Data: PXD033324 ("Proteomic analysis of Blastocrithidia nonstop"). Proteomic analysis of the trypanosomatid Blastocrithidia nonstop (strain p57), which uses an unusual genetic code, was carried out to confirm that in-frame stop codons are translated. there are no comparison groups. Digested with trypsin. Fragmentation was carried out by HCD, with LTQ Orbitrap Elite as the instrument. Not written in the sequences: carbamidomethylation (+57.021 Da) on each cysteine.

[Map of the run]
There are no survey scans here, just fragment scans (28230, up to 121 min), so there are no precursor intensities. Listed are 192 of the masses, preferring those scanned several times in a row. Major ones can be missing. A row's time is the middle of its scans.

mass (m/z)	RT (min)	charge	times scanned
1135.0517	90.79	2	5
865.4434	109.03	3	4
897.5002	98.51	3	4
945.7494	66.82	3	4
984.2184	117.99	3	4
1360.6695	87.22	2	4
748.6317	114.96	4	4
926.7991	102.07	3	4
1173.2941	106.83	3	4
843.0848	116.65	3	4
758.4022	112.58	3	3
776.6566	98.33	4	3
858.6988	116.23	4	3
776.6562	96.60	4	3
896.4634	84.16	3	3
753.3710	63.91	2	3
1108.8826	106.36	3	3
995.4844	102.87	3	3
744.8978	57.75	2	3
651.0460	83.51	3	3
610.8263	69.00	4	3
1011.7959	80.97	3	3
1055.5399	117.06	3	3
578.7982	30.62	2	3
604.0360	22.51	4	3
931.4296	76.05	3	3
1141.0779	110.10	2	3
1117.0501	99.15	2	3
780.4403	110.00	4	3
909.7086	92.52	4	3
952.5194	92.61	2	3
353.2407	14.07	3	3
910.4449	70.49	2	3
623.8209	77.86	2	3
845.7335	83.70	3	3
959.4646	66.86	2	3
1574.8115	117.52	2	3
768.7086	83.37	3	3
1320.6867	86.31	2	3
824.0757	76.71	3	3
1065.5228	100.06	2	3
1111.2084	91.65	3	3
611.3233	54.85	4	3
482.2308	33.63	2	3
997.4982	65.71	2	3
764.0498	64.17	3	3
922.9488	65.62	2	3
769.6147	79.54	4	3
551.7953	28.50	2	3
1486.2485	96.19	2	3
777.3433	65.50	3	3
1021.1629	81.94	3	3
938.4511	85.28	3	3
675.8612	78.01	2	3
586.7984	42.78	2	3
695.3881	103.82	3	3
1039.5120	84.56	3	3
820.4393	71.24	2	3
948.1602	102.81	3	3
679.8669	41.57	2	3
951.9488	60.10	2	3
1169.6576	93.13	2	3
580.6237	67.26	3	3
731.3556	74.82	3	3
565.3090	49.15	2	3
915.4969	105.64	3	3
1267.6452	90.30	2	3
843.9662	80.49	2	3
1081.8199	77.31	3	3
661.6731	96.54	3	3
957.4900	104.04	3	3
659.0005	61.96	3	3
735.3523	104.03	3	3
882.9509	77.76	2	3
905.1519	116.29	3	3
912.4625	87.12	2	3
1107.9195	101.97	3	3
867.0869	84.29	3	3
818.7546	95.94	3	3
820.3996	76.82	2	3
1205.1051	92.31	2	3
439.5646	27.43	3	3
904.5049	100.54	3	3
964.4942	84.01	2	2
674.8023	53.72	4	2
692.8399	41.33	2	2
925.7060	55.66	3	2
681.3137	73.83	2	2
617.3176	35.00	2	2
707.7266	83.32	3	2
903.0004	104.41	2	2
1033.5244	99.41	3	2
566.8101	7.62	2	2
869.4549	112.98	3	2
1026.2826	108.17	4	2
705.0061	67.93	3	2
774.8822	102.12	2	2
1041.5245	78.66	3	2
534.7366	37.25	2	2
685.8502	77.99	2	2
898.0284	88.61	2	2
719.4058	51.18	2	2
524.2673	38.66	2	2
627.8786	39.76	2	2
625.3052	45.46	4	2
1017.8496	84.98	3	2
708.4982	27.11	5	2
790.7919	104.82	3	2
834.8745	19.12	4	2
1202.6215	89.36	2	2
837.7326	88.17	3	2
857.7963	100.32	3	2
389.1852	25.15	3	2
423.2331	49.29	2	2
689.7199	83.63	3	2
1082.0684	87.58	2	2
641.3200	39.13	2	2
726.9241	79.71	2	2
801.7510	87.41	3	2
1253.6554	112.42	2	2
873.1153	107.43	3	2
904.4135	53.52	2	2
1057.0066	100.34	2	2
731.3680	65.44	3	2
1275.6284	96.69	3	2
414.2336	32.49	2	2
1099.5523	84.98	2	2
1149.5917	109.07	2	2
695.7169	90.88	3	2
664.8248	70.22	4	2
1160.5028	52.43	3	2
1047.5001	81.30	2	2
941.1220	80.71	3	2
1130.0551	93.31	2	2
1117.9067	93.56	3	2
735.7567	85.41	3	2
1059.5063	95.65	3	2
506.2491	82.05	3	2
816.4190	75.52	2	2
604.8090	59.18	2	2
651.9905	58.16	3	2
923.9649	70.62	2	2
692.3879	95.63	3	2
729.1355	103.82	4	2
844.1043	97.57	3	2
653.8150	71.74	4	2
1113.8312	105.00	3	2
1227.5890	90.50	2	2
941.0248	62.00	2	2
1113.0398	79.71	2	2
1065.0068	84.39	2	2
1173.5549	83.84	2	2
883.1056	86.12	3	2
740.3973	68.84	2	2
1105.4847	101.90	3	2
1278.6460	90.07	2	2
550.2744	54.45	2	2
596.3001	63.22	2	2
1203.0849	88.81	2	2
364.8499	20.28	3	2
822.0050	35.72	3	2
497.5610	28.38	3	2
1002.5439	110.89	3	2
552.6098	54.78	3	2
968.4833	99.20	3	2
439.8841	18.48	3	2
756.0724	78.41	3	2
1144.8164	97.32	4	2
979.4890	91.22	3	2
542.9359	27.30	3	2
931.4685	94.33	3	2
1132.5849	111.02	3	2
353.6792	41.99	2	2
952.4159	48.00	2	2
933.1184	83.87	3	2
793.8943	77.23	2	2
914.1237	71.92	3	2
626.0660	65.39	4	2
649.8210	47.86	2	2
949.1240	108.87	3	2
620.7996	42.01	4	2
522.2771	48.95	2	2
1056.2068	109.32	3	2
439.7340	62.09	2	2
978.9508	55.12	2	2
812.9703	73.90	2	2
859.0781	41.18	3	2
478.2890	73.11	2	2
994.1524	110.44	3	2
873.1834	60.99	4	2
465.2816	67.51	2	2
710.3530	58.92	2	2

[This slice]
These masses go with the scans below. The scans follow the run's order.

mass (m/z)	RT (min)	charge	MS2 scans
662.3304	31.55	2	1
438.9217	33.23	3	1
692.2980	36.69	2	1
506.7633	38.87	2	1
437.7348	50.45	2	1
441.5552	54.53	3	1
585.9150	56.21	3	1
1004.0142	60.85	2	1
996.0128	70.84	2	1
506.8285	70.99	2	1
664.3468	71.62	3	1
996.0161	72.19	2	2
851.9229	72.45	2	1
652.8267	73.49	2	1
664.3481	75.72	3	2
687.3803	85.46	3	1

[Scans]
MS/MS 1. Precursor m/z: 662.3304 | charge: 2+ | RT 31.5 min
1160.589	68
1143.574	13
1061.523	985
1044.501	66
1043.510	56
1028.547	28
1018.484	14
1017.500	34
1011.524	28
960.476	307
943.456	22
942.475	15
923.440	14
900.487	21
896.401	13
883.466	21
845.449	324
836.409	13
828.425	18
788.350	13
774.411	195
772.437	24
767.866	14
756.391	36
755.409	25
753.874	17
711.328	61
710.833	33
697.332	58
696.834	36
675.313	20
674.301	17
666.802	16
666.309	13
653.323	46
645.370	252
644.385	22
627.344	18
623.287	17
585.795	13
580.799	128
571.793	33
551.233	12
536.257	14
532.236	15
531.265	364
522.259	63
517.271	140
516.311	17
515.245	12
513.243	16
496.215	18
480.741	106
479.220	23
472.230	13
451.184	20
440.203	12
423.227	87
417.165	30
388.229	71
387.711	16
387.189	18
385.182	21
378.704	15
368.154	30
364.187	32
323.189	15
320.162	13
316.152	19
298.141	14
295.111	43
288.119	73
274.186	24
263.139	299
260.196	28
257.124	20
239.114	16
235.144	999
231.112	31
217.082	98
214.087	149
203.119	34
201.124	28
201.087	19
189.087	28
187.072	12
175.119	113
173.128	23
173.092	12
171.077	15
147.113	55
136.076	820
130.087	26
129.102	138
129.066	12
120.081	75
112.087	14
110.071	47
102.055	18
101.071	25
Fragment matches: 102.055 [imm E]; 112.087 [imm R-NH3]; 136.076 [imm Y]; 173.092 [internal-AE-CO]; 173.128 [internal-VT-CO]; 175.119 [y1]; 187.072 [internal-DA]; 189.087 [internal-TD-CO]; 201.087 [internal-AE]; 201.124 [internal-VT]; 217.082 [internal-TD]; 235.144 [a2]; 263.139 [b2]; 274.186 [y2]; 288.119 [internal-TDA]; 298.141 [internal-VTD-H2O]; 316.152 [internal-VTD]; 323.189 [y5^2+]; 364.187 [b3]; 378.704 [y6-H2O^2+]; 387.189 [internal-EKE]; 387.711 [y6^2+]; 388.229 [y3]; 417.165 [internal-TDAE]; 423.227 [y7^2+]; 472.230 [y8-NH3^2+]; 480.741 [y8^2+]; 517.271 [y4]; 522.259 [y9-H2O^2+]; 531.265 [y9^2+]; 532.236 [b5-H2O]; 571.793 [y10-H2O^2+]; 580.799 [y10^2+]; 645.370 [y5]; 653.323 [precursor-H2O^2+]; 774.411 [y6]; 828.425 [y7-NH3]; 845.449 [y7]; 943.456 [y8-NH3]; 960.476 [y8]; 1043.510 [y9-H2O]; 1044.501 [y9-NH3]; 1061.523 [y9]; 1143.574 [y10-NH3]; 1160.589 [y10]
Rank 1: YVTDAEKENVR 0.99

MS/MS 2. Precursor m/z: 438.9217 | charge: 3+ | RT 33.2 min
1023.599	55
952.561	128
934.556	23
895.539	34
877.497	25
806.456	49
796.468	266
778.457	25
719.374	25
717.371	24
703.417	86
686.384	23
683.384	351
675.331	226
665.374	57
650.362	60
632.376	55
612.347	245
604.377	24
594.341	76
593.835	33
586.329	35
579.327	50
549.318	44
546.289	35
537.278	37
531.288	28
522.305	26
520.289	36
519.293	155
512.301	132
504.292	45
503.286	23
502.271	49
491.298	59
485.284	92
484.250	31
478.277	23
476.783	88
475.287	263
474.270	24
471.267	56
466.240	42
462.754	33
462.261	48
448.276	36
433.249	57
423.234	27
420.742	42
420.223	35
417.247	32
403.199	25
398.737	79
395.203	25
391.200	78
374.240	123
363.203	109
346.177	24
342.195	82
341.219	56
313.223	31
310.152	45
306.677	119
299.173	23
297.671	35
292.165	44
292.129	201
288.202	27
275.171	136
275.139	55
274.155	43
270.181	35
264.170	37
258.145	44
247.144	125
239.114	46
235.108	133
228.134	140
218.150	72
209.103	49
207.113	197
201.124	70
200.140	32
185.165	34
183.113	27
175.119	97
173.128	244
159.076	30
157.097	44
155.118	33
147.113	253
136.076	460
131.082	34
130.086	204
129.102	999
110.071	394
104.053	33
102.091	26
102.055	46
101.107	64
Fragment matches: 101.107 [a1]; 110.071 [imm H]; 129.102 [y1-H2O]; 130.086 [y1-NH3]; 136.076 [imm Y]; 147.113 [y1]; 157.097 [internal-GV]; 200.140 [y2-H2O]; 201.124 [y2-NH3]; 207.113 [internal-YA-CO]; 209.103 [internal-AH]; 218.150 [y2]; 228.134 [internal-AGV]; 235.108 [internal-YA]; 239.114 [internal-HT]; 258.145 [y3-NH3]; 264.170 [a2]; 270.181 [internal-GVI]; 274.155 [b2-H2O]; 275.139 [b2-NH3]; 275.171 [y3]; 292.129 [internal-YAG]; 292.165 [b2]; 297.671 [y6-H2O^2+]; 306.677 [y6^2+]; 310.152 [internal-AHT]; 341.219 [internal-AGVI]; 342.195 [y7^2+]; 346.177 [b3-NH3]; 363.203 [b3]; 374.240 [y4]; 391.200 [internal-YAGV]; 395.203 [internal-HTVG]; 398.737 [y8^2+]; 403.199 [b4-NH3]; 420.223 [b4]; 420.742 [b8^2+]; 423.234 [internal-IAHT]; 433.249 [precursor-NH3^3+]; 448.276 [y9^2+]; 462.261 [b9-H2O^2+]; 462.754 [b9-NH3^2+]; 471.267 [b9^2+]; 475.287 [y5]; 476.783 [y10^2+]; 491.298 [a5]; 502.271 [b5-NH3]; 512.301 [y11^2+]; 519.293 [b5]; 593.835 [y12^2+]; 594.341 [y6-H2O]; 612.347 [y6]; 632.376 [b6]; 665.374 [y7-H2O]; 683.384 [y7]; 686.384 [b7-NH3]; 703.417 [b7]; 778.457 [y8-H2O]; 796.468 [y8]; 895.539 [y9]; 934.556 [y10-H2O]; 952.561 [y10]; 1023.599 [y11]
Rank 1: KYAGVIAHTVGAK 0.99

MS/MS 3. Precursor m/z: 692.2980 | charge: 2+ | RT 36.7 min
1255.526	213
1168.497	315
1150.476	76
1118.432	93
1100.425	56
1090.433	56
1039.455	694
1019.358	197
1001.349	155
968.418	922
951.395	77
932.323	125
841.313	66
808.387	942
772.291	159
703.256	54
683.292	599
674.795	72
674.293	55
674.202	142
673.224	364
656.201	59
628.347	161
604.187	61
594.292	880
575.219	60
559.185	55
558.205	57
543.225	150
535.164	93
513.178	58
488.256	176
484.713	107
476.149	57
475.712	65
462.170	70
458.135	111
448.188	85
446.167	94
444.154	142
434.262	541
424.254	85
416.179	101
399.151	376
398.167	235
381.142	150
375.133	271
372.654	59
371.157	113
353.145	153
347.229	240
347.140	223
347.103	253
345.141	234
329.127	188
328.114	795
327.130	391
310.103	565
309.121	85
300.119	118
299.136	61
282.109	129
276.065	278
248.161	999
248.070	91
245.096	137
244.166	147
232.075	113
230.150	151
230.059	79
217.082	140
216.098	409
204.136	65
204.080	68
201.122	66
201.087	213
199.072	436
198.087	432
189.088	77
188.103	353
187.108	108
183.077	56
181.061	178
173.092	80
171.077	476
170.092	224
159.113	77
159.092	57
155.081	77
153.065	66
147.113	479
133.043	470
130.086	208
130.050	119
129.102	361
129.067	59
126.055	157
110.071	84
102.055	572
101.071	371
Fragment matches: 101.071 [a1]; 102.055 [imm E]; 129.102 [y1-H2O]; 130.086 [y1-NH3]; 133.043 [imm C(cam)]; 147.113 [y1]; 159.113 [internal-SV-CO]; 173.092 [internal-EA-CO]; 183.077 [internal-EA-H2O]; 187.108 [internal-SV]; 188.103 [a2]; 189.088 [internal-SE-CO]; 198.087 [b2-H2O]; 199.072 [b2-NH3]; 201.087 [internal-EA]; 201.122 [internal-VT]; 204.080 [internal-AC-CO]; 216.098 [b2]; 217.082 [internal-SE]; 230.059 [internal-CS-H2O]; 230.150 [y2-H2O]; 232.075 [internal-AC]; 248.070 [internal-CS]; 248.161 [y2]; 276.065 [internal-CD]; 327.130 [b3-H2O]; 328.114 [b3-NH3]; 329.127 [internal-VCS-H2O]; 345.141 [b3]; 347.103 [internal-ACD]; 347.140 [internal-VCS]; 347.229 [y3]; 375.133 [internal-CDV]; 398.167 [b4-H2O]; 399.151 [b4-NH3]; 416.179 [b4]; 434.262 [y4]; 446.167 [internal-ACDV]; 448.188 [internal-CSVT]; 475.712 [y8-H2O^2+]; 484.713 [y8^2+]; 535.164 [internal-CDVC]; 559.185 [b5-NH3]; 594.292 [y5]; 673.224 [b6-H2O]; 674.202 [b6-NH3]; 683.292 [precursor-H2O^2+]; 772.291 [b7-H2O]; 808.387 [y7]; 932.323 [b8-H2O]; 951.395 [y8-NH3]; 968.418 [y8]; 1019.358 [b9-H2O]; 1039.455 [y9]; 1118.432 [b10-H2O]; 1168.497 [y10]; 1255.526 [y11]
Rank 1: QSEACDVCSVTK 0.99

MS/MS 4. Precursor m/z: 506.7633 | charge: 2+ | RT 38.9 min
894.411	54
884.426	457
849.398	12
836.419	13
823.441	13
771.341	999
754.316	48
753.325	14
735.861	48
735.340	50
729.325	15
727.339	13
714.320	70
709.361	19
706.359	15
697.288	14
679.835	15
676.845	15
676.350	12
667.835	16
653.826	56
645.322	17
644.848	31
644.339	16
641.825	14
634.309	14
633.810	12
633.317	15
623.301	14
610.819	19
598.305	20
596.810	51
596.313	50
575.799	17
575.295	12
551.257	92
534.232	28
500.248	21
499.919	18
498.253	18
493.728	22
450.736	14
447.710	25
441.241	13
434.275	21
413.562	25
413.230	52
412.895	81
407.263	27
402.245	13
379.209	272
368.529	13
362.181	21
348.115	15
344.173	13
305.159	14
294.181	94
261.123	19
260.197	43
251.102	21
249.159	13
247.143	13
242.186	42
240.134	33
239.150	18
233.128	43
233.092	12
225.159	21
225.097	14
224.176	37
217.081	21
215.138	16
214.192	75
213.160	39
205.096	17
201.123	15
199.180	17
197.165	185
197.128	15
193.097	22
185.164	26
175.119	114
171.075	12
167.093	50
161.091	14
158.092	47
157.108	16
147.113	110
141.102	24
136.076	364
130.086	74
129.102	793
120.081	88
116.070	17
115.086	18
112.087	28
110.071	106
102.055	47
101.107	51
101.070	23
Fragment matches: 101.107 [a1]; 112.087 [imm R-NH3]; 120.081 [imm F]; 136.076 [imm Y]; 157.108 [y1-H2O]; 158.092 [y1-NH3]; 175.119 [y1]; 205.096 [internal-GF]; 214.192 [a2]; 224.176 [b2-H2O]; 225.159 [b2-NH3]; 242.186 [b2]; 305.159 [y2-NH3]; 362.181 [y3-NH3]; 379.209 [y3]; 498.253 [precursor-NH3^2+]; 534.232 [y5-NH3]; 551.257 [y5]; 697.288 [y6-NH3]; 714.320 [y6]; 753.325 [y7-H2O]; 754.316 [y7-NH3]; 771.341 [y7]; 884.426 [y8]
Rank 1: KIGYGDGFR 0.99

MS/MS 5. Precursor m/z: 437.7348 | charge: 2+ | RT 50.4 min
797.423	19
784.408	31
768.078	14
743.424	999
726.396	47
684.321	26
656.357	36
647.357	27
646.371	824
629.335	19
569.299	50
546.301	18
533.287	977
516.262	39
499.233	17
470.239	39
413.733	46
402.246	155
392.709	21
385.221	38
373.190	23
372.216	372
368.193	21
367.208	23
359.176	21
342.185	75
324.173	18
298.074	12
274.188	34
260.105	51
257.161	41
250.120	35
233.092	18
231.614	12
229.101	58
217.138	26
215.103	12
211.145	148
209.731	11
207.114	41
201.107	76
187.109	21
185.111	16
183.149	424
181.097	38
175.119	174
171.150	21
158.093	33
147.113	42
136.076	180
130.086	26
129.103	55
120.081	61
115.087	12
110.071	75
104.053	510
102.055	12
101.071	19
Fragment matches: 101.071 [imm Q]; 104.053 [imm M]; 158.093 [y1-NH3]; 175.119 [y1]; 183.149 [internal-PI-CO]; 201.107 [a2]; 211.145 [internal-PI]; 229.101 [b2]; 257.161 [y2-NH3]; 260.105 [internal-MQ]; 274.188 [y2]; 324.173 [b3-H2O]; 342.185 [b3]; 359.176 [internal-MQV]; 372.216 [y6^2+]; 373.190 [internal-IMQ]; 385.221 [y3-NH3]; 402.246 [y3]; 516.262 [y4-NH3]; 533.287 [y4]; 646.371 [y5]; 726.396 [y6-NH3]; 743.424 [y6]
Rank 1: MPIMQVR 0.99

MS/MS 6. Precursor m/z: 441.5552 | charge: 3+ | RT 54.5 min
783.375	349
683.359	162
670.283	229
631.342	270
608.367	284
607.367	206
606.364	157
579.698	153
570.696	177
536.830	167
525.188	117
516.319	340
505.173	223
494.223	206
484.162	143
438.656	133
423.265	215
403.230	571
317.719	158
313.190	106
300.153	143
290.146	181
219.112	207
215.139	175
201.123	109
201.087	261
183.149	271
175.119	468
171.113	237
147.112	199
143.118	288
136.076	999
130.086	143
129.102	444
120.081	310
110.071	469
Fragment matches: none
Rank 1: no peptide assigned

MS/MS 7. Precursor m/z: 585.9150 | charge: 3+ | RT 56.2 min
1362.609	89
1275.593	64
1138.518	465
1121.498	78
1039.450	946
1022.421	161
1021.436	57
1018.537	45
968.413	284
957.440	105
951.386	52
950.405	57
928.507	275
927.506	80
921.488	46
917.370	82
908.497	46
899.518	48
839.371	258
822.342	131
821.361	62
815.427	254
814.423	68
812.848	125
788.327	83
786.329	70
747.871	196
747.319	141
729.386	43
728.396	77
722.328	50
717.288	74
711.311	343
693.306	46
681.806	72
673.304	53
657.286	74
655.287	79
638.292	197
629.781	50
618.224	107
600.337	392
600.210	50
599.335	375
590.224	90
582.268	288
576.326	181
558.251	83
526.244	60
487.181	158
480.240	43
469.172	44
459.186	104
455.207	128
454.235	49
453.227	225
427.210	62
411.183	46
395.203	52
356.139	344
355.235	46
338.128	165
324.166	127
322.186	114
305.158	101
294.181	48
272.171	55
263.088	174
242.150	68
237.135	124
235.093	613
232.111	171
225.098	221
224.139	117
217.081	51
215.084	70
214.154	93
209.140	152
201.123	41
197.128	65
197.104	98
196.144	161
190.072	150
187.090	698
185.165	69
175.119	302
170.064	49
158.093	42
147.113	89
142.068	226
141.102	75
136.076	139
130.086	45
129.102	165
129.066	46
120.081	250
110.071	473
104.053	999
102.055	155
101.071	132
Fragment matches: 101.071 [imm Q]; 102.055 [imm E]; 104.053 [imm M]; 110.071 [imm H]; 120.081 [imm F]; 158.093 [y1-NH3]; 175.119 [y1]; 197.104 [internal-SH-CO]; 209.140 [internal-HV-CO]; 225.098 [internal-SH]; 235.093 [a2]; 237.135 [internal-HV]; 263.088 [b2]; 305.158 [y2-NH3]; 322.186 [y2]; 324.166 [internal-SHV]; 338.128 [internal-MSH-H2O]; 356.139 [internal-MSH]; 395.203 [internal-SHVA]; 411.183 [y6-H2O^2+]; 453.227 [y3]; 455.207 [internal-MSHV]; 459.186 [b8^2+]; 487.181 [internal-MMSH]; 582.268 [y4]; 590.224 [a5]; 600.210 [b5-H2O]; 618.224 [b5]; 629.781 [y10-NH3^2+]; 638.292 [y10^2+]; 681.806 [y11^2+]; 693.306 [y5-H2O]; 711.311 [y5]; 717.288 [b6]; 747.319 [y12^2+]; 788.327 [b7]; 812.848 [y13^2+]; 821.361 [y6-H2O]; 822.342 [y6-NH3]; 839.371 [y6]; 917.370 [b8]; 950.405 [y7-H2O]; 951.386 [y7-NH3]; 968.413 [y7]; 1021.436 [y8-H2O]; 1022.421 [y8-NH3]; 1039.450 [y8]; 1121.498 [y9-NH3]; 1138.518 [y9]; 1362.609 [y11]
Rank 1: MMMSHVAEQEEMFR 0.99

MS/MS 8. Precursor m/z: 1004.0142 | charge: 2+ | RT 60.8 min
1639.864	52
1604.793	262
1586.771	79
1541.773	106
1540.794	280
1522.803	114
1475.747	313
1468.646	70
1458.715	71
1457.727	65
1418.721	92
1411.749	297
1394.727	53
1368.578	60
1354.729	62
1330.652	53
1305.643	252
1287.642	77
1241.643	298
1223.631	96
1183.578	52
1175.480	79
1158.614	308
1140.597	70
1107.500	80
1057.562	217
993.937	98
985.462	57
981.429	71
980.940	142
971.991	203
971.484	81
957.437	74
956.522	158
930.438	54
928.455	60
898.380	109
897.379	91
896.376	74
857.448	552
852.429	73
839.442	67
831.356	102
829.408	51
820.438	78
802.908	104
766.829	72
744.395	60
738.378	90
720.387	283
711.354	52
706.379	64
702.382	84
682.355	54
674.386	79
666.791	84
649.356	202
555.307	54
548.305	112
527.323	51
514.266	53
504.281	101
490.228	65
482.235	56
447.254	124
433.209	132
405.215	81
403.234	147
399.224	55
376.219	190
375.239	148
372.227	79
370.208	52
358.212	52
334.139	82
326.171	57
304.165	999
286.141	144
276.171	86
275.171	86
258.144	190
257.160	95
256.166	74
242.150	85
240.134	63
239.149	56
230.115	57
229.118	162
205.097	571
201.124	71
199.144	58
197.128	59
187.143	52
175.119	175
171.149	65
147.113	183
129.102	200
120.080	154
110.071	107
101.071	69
Fragment matches: 101.071 [imm Q]; 110.071 [imm H]; 120.080 [imm F]; 129.102 [y1-H2O]; 147.113 [y1]; 171.149 [internal-VV-CO]; 199.144 [internal-VV]; 201.124 [internal-TV]; 205.097 [b2]; 229.118 [internal-VE]; 230.115 [internal-TQ]; 256.166 [internal-GVV]; 257.160 [y2-H2O]; 258.144 [y2-NH3]; 275.171 [y2]; 276.171 [a3]; 286.141 [internal-VEG]; 304.165 [b3]; 358.212 [y3-H2O]; 375.239 [a4]; 376.219 [y3]; 399.224 [internal-VEGL]; 403.234 [b4]; 447.254 [y4]; 514.266 [b5-H2O]; 548.305 [y5]; 649.356 [y6]; 674.386 [a7]; 702.382 [b7]; 706.379 [y14-CH4SO^2+]; 720.387 [y7]; 738.378 [y14^2+]; 802.908 [y15^2+]; 820.438 [y16-CH4SO^2+]; 839.442 [y8-H2O]; 852.429 [y16^2+]; 857.448 [y8]; 956.522 [y9]; 1057.562 [y10]; 1140.597 [y11-H2O]; 1158.614 [y11]; 1241.643 [y12-CH4SO]; 1287.642 [b12]; 1305.643 [y12]; 1354.729 [y13-CH4SO]; 1411.749 [y14-CH4SO]; 1418.721 [y13]; 1458.715 [y14-NH3]; 1475.747 [y14]; 1540.794 [y15-CH4SO]; 1586.771 [y15-H2O]; 1604.793 [y15]; 1639.864 [y16-CH4SO]
Rank 1: FGVVEGLM[+15.9949]TTVHATTATQK 0.99

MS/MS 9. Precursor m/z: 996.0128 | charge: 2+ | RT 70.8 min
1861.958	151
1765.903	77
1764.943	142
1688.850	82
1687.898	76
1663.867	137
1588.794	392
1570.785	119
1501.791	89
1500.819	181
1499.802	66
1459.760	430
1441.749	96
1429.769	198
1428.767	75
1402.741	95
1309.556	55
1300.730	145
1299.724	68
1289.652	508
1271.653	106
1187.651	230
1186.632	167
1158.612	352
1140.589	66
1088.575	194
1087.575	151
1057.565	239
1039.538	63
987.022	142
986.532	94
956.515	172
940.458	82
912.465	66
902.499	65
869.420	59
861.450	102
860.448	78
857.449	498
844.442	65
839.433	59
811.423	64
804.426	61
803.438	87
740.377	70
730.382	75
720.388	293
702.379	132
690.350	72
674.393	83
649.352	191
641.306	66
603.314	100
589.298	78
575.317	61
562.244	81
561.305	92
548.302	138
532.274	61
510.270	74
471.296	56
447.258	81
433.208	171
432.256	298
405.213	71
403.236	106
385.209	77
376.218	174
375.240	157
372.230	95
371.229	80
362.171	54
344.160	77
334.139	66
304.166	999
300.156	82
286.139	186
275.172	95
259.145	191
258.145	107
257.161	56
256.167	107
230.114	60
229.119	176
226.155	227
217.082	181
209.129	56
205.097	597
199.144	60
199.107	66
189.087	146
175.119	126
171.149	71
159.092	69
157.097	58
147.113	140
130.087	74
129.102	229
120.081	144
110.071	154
Against scan 8, the neutral mass is about 16.00 Da lighter. Shared peaks include scan 8's y4, y5, y6, y7, y8, y9, y10 and y11. Moved by the same mass, divided by the ion's charge: that scan's b12 to 1271.653, y12 to 1289.652, y13 to 1402.741, y14 to 1459.760, y14^2+ to 730.382.
Fragment matches: 110.071 [imm H]; 120.081 [imm F]; 129.102 [y1-H2O]; 130.087 [y1-NH3]; 147.113 [y1]; 157.097 [internal-GV]; 171.149 [internal-VV-CO]; 199.144 [internal-VV]; 205.097 [b2]; 229.119 [internal-VE]; 230.114 [internal-TQ]; 256.167 [internal-GVV]; 257.161 [y2-H2O]; 258.145 [y2-NH3]; 275.172 [y2]; 286.139 [internal-VEG]; 300.156 [internal-EGL]; 304.166 [b3]; 375.240 [a4]; 376.218 [y3]; 385.209 [internal-GVVE]; 403.236 [b4]; 447.258 [y4]; 532.274 [b5]; 548.302 [y5]; 561.305 [a6]; 589.298 [b6]; 649.352 [y6]; 702.379 [b7]; 720.388 [y7]; 730.382 [y14^2+]; 839.433 [y8-H2O]; 844.442 [y16^2+]; 857.449 [y8]; 956.515 [y9]; 987.022 [precursor-H2O^2+]; 1057.565 [y10]; 1140.589 [y11-H2O]; 1158.612 [y11]; 1271.653 [b12]; 1289.652 [y12]; 1402.741 [y13]; 1441.749 [y14-H2O]; 1459.760 [y14]; 1570.785 [y15-H2O]; 1588.794 [y15]
Rank 1: FGVVEGLMTTVHATTATQK 0.99

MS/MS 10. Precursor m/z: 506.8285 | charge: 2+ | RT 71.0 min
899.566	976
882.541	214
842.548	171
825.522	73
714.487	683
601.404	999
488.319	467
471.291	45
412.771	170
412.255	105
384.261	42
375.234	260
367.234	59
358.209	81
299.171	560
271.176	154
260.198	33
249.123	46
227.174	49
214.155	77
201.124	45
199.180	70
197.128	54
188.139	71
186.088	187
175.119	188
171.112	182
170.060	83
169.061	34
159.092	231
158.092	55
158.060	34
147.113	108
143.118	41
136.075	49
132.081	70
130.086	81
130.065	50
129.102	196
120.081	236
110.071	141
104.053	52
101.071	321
Fragment matches: 101.071 [imm Q]; 143.118 [a2]; 158.092 [y1-NH3]; 171.112 [b2]; 175.119 [y1]; 186.088 [internal-GQ]; 199.180 [internal-IL-CO]; 201.124 [internal-LS]; 227.174 [internal-IL]; 271.176 [a3]; 299.171 [b3]; 358.209 [y3-NH3]; 375.234 [y3]; 384.261 [a4]; 412.255 [b4]; 412.771 [y7-H2O^2+]; 471.291 [y4-NH3]; 488.319 [y4]; 601.404 [y5]; 714.487 [y6]; 825.522 [y7-NH3]; 842.548 [y7]; 882.541 [y8-NH3]; 899.566 [y8]
Rank 1: IGQILLSLR 0.99

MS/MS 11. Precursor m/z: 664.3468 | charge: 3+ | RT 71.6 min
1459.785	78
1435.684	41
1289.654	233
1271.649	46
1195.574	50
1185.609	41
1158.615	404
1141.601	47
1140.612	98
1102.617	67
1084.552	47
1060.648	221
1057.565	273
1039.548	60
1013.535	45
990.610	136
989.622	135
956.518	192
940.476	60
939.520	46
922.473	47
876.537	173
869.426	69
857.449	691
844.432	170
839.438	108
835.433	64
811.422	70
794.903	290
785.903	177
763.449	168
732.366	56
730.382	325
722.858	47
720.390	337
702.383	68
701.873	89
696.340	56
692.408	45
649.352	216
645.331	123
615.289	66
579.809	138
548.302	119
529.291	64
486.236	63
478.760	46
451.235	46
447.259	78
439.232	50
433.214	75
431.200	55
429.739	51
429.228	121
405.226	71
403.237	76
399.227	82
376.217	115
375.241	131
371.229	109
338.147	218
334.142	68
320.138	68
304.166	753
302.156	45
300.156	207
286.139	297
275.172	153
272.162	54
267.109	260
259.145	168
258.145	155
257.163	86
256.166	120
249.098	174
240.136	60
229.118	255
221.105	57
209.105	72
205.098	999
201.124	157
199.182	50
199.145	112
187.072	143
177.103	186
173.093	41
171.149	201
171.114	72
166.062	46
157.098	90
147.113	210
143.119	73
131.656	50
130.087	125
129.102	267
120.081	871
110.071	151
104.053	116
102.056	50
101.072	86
Same neutral mass as scan 9, at another charge. Recurring here: scan 9's y7, y8, y9, y10, y11, y12, y14^2+ and y16^2+.
Fragment matches: 101.072 [imm Q]; 102.056 [imm E]; 104.053 [imm M]; 110.071 [imm H]; 120.081 [imm F]; 129.102 [y1-H2O]; 130.087 [y1-NH3]; 143.119 [internal-GL-CO]; 147.113 [y1]; 157.098 [internal-GV]; 171.114 [internal-GL]; 171.149 [internal-VV-CO]; 173.093 [internal-AT]; 177.103 [a2]; 187.072 [internal-EG]; 199.145 [internal-VV]; 201.124 [internal-TV]; 205.098 [b2]; 209.105 [internal-HA]; 229.118 [internal-VE]; 256.166 [internal-GVV]; 257.163 [y2-H2O]; 258.145 [y2-NH3]; 275.172 [y2]; 286.139 [internal-VEG]; 300.156 [internal-EGL]; 302.156 [internal-GLM]; 304.166 [b3]; 334.142 [internal-MTT]; 375.241 [a4]; 376.217 [y3]; 399.227 [internal-VEGL]; 403.237 [b4]; 429.228 [y8^2+]; 431.200 [internal-EGLM]; 433.214 [internal-MTTV]; 439.232 [internal-TTVH]; 447.259 [y4]; 478.760 [y9^2+]; 529.291 [y10^2+]; 548.302 [y5]; 579.809 [y11^2+]; 645.331 [y12^2+]; 649.352 [y6]; 701.873 [y13^2+]; 702.383 [b7]; 720.390 [y7]; 730.382 [y14^2+]; 785.903 [y15-H2O^2+]; 794.903 [y15^2+]; 835.433 [y16-H2O^2+]; 839.438 [y8-H2O]; 844.432 [y16^2+]; 857.449 [y8]; 956.518 [y9]; 1039.548 [y10-H2O]; 1057.565 [y10]; 1140.612 [y11-H2O]; 1158.615 [y11]; 1271.649 [b12]; 1289.654 [y12]
Rank 1: FGVVEGLMTTVHATTATQK 0.99

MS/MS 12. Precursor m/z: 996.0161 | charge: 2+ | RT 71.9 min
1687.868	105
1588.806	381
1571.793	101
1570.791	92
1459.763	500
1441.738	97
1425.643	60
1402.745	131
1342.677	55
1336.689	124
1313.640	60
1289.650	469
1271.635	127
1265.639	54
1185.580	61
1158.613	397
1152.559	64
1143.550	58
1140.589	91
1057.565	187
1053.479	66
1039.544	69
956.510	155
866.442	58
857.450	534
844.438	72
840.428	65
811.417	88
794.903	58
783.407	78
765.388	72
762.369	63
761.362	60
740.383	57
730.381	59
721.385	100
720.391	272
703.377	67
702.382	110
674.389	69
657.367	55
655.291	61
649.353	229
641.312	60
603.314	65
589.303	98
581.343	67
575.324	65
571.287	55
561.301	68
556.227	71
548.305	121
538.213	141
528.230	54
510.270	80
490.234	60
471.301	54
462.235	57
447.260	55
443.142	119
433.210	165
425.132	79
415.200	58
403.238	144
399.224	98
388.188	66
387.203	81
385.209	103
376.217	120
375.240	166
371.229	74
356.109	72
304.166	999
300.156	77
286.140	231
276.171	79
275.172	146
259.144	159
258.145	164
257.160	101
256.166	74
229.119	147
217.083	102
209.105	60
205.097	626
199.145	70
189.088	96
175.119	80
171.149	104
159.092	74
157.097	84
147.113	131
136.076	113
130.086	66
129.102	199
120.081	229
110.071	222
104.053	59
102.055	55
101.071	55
Same neutral mass as scan 11, in a different charge state and at about the same time. The peaks in common include scan 11's y8, y9, y10, y11, y12, y14^2+, y15^2+ and y16^2+.
Fragment matches: 101.071 [imm Q]; 102.055 [imm E]; 104.053 [imm M]; 110.071 [imm H]; 120.081 [imm F]; 129.102 [y1-H2O]; 130.086 [y1-NH3]; 147.113 [y1]; 157.097 [internal-GV]; 171.149 [internal-VV-CO]; 199.145 [internal-VV]; 205.097 [b2]; 209.105 [internal-HA]; 229.119 [internal-VE]; 256.166 [internal-GVV]; 257.160 [y2-H2O]; 258.145 [y2-NH3]; 275.172 [y2]; 276.171 [a3]; 286.140 [internal-VEG]; 300.156 [internal-EGL]; 304.166 [b3]; 375.240 [a4]; 376.217 [y3]; 385.209 [internal-GVVE]; 399.224 [internal-VEGL]; 403.238 [b4]; 433.210 [internal-MTTV]; 447.260 [y4]; 548.305 [y5]; 561.301 [a6]; 571.287 [b6-H2O]; 589.303 [b6]; 649.353 [y6]; 674.389 [a7]; 702.382 [b7]; 720.391 [y7]; 721.385 [y14-H2O^2+]; 730.381 [y14^2+]; 794.903 [y15^2+]; 840.428 [y8-NH3]; 844.438 [y16^2+]; 857.450 [y8]; 956.510 [y9]; 1039.544 [y10-H2O]; 1057.565 [y10]; 1140.589 [y11-H2O]; 1158.613 [y11]; 1271.635 [b12]; 1289.650 [y12]; 1342.677 [b13]; 1402.745 [y13]; 1441.738 [y14-H2O]; 1459.763 [y14]; 1570.791 [y15-H2O]; 1571.793 [y15-NH3]; 1588.806 [y15]; 1687.868 [y16]
Rank 1: FGVVEGLMTTVHATTATQK 0.99

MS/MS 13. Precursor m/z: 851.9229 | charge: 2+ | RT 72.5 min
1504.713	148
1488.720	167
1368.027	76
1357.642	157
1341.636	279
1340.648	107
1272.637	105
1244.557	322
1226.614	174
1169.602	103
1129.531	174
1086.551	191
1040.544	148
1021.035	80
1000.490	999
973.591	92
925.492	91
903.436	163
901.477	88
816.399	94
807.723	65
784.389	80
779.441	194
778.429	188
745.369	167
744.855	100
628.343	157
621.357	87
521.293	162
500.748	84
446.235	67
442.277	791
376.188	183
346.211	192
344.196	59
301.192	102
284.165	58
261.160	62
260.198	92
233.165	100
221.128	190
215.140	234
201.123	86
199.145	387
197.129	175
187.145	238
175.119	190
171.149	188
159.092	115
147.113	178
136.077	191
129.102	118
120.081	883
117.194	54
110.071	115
Fragment matches: 120.081 [imm F]; 171.149 [a2]; 175.119 [y1]; 197.129 [internal-PV]; 199.145 [b2]; 233.165 [internal-FL-CO]; 261.160 [internal-FL]; 346.211 [b3]; 376.188 [internal-FLD]; 442.277 [y4]; 500.748 [y10^2+]; 745.369 [y7]; 816.399 [y8]; 903.436 [y9]; 1000.490 [y10]; 1129.531 [y11]; 1244.557 [y12]; 1357.642 [y13]; 1504.713 [y14]
Rank 1: VVFLDEPSAGMDPVAR 0.99

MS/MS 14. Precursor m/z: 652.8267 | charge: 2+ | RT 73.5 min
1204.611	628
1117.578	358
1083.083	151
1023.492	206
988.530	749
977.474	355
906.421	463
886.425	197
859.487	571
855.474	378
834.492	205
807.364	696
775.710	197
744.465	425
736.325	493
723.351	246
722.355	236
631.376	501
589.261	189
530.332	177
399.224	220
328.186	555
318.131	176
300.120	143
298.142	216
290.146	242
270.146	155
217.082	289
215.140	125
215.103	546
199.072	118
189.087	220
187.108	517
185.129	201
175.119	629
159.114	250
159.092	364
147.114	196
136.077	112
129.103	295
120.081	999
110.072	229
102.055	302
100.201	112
Fragment matches: 120.081 [imm F]; 175.119 [y1]; 185.129 [internal-LA]; 187.108 [a2]; 215.103 [b2]; 290.146 [y2]; 300.120 [internal-SPD]; 328.186 [b3]; 399.224 [b4]; 589.261 [y5]; 736.325 [y6]; 807.364 [y7]; 906.421 [y8]; 977.474 [y9]
Rank 1: DVLAVAFSPDDR 0.99

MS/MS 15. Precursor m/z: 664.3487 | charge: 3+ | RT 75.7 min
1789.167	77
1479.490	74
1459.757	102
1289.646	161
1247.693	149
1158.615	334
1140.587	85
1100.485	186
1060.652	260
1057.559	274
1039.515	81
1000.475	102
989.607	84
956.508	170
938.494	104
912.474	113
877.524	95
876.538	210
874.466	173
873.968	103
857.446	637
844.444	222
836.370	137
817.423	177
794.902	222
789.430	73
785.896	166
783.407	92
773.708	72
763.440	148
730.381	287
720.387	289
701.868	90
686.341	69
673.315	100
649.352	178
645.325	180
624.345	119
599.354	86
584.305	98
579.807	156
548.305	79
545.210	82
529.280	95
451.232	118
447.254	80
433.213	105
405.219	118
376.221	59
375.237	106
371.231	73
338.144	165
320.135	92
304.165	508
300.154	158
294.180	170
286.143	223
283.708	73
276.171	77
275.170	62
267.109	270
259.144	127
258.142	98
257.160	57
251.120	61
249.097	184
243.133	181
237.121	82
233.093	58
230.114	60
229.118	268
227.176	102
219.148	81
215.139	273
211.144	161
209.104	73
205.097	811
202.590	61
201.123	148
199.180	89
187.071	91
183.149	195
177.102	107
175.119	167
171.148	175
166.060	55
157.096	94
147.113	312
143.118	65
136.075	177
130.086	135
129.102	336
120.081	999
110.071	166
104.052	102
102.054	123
Same precursor as scan 11, but 4 min later. Recurring here: scan 11's y11, y11^2+, y12, y12^2+, y13^2+, y14^2+, y15^2+ and y16^2+.
Fragment matches: 102.054 [imm E]; 104.052 [imm M]; 110.071 [imm H]; 120.081 [imm F]; 129.102 [y1-H2O]; 130.086 [y1-NH3]; 147.113 [y1]; 157.096 [internal-GV]; 177.102 [a2]; 187.071 [internal-EG]; 201.123 [internal-TV]; 205.097 [b2]; 209.104 [internal-HA]; 229.118 [internal-VE]; 230.114 [internal-TQ]; 233.093 [internal-MT]; 257.160 [y2-H2O]; 258.142 [y2-NH3]; 275.170 [y2]; 276.171 [a3]; 300.154 [internal-EGL]; 304.165 [b3]; 376.221 [y3]; 433.213 [internal-MTTV]; 447.254 [y4]; 529.280 [y10^2+]; 548.305 [y5]; 579.807 [y11^2+]; 645.325 [y12^2+]; 649.352 [y6]; 701.868 [y13^2+]; 720.387 [y7]; 730.381 [y14^2+]; 785.896 [y15-H2O^2+]; 794.902 [y15^2+]; 844.444 [y16^2+]; 857.446 [y8]; 938.494 [y9-H2O]; 956.508 [y9]; 1057.559 [y10]; 1140.587 [y11-H2O]; 1158.615 [y11]; 1289.646 [y12]; 1459.757 [y14]
Rank 1: FGVVEGLMTTVHATTATQK 0.99

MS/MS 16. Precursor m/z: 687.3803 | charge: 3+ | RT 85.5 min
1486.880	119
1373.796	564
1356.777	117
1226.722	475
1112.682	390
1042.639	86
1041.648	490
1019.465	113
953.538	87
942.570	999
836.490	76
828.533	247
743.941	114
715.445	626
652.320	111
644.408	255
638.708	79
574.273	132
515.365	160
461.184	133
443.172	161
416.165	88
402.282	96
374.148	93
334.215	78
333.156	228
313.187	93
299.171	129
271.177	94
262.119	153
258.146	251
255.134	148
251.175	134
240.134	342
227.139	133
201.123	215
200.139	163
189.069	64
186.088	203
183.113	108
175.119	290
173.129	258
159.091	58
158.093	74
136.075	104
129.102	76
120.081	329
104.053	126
Fragment matches: 104.053 [imm M]; 120.081 [imm F]; 158.093 [y1-NH3]; 173.129 [a2]; 175.119 [y1]; 183.113 [b2-H2O]; 186.088 [internal-NA]; 189.069 [internal-GM]; 201.123 [b2]; 240.134 [b3-H2O]; 258.146 [b3]; 262.119 [internal-FN]; 299.171 [internal-NIA]; 333.156 [internal-FNA]; 402.282 [y3]; 515.365 [y4]; 574.273 [b7]; 644.408 [y5]; 715.445 [y6]; 743.941 [y13^2+]; 828.533 [y7]; 836.490 [y16^2+]; 942.570 [y8]; 1041.648 [y9]; 1112.682 [y10]; 1226.722 [y11]; 1356.777 [y12-NH3]; 1373.796 [y12]; 1486.880 [y13]
Rank 1: ISGMGGAIFNAVNIAEIVKR 0.99

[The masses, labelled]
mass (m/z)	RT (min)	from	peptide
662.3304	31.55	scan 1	YVTDAEKENVR
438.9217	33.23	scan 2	KYAGVIAHTVGAK
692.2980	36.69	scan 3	QSEACDVCSVTK
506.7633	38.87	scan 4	KIGYGDGFR
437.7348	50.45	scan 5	MPIMQVR
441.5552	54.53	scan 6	not assigned
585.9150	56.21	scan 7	MMMSHVAEQEEMFR
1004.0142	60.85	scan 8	FGVVEGLM[+15.9949]TTVHATTATQK
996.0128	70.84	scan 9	FGVVEGLMTTVHATTATQK
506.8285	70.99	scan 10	IGQILLSLR
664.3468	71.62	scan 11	FGVVEGLMTTVHATTATQK
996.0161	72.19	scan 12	FGVVEGLMTTVHATTATQK
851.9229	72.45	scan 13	VVFLDEPSAGMDPVAR
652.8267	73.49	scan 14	DVLAVAFSPDDR
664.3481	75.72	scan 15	FGVVEGLMTTVHATTATQK
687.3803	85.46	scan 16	ISGMGGAIFNAVNIAEIVKR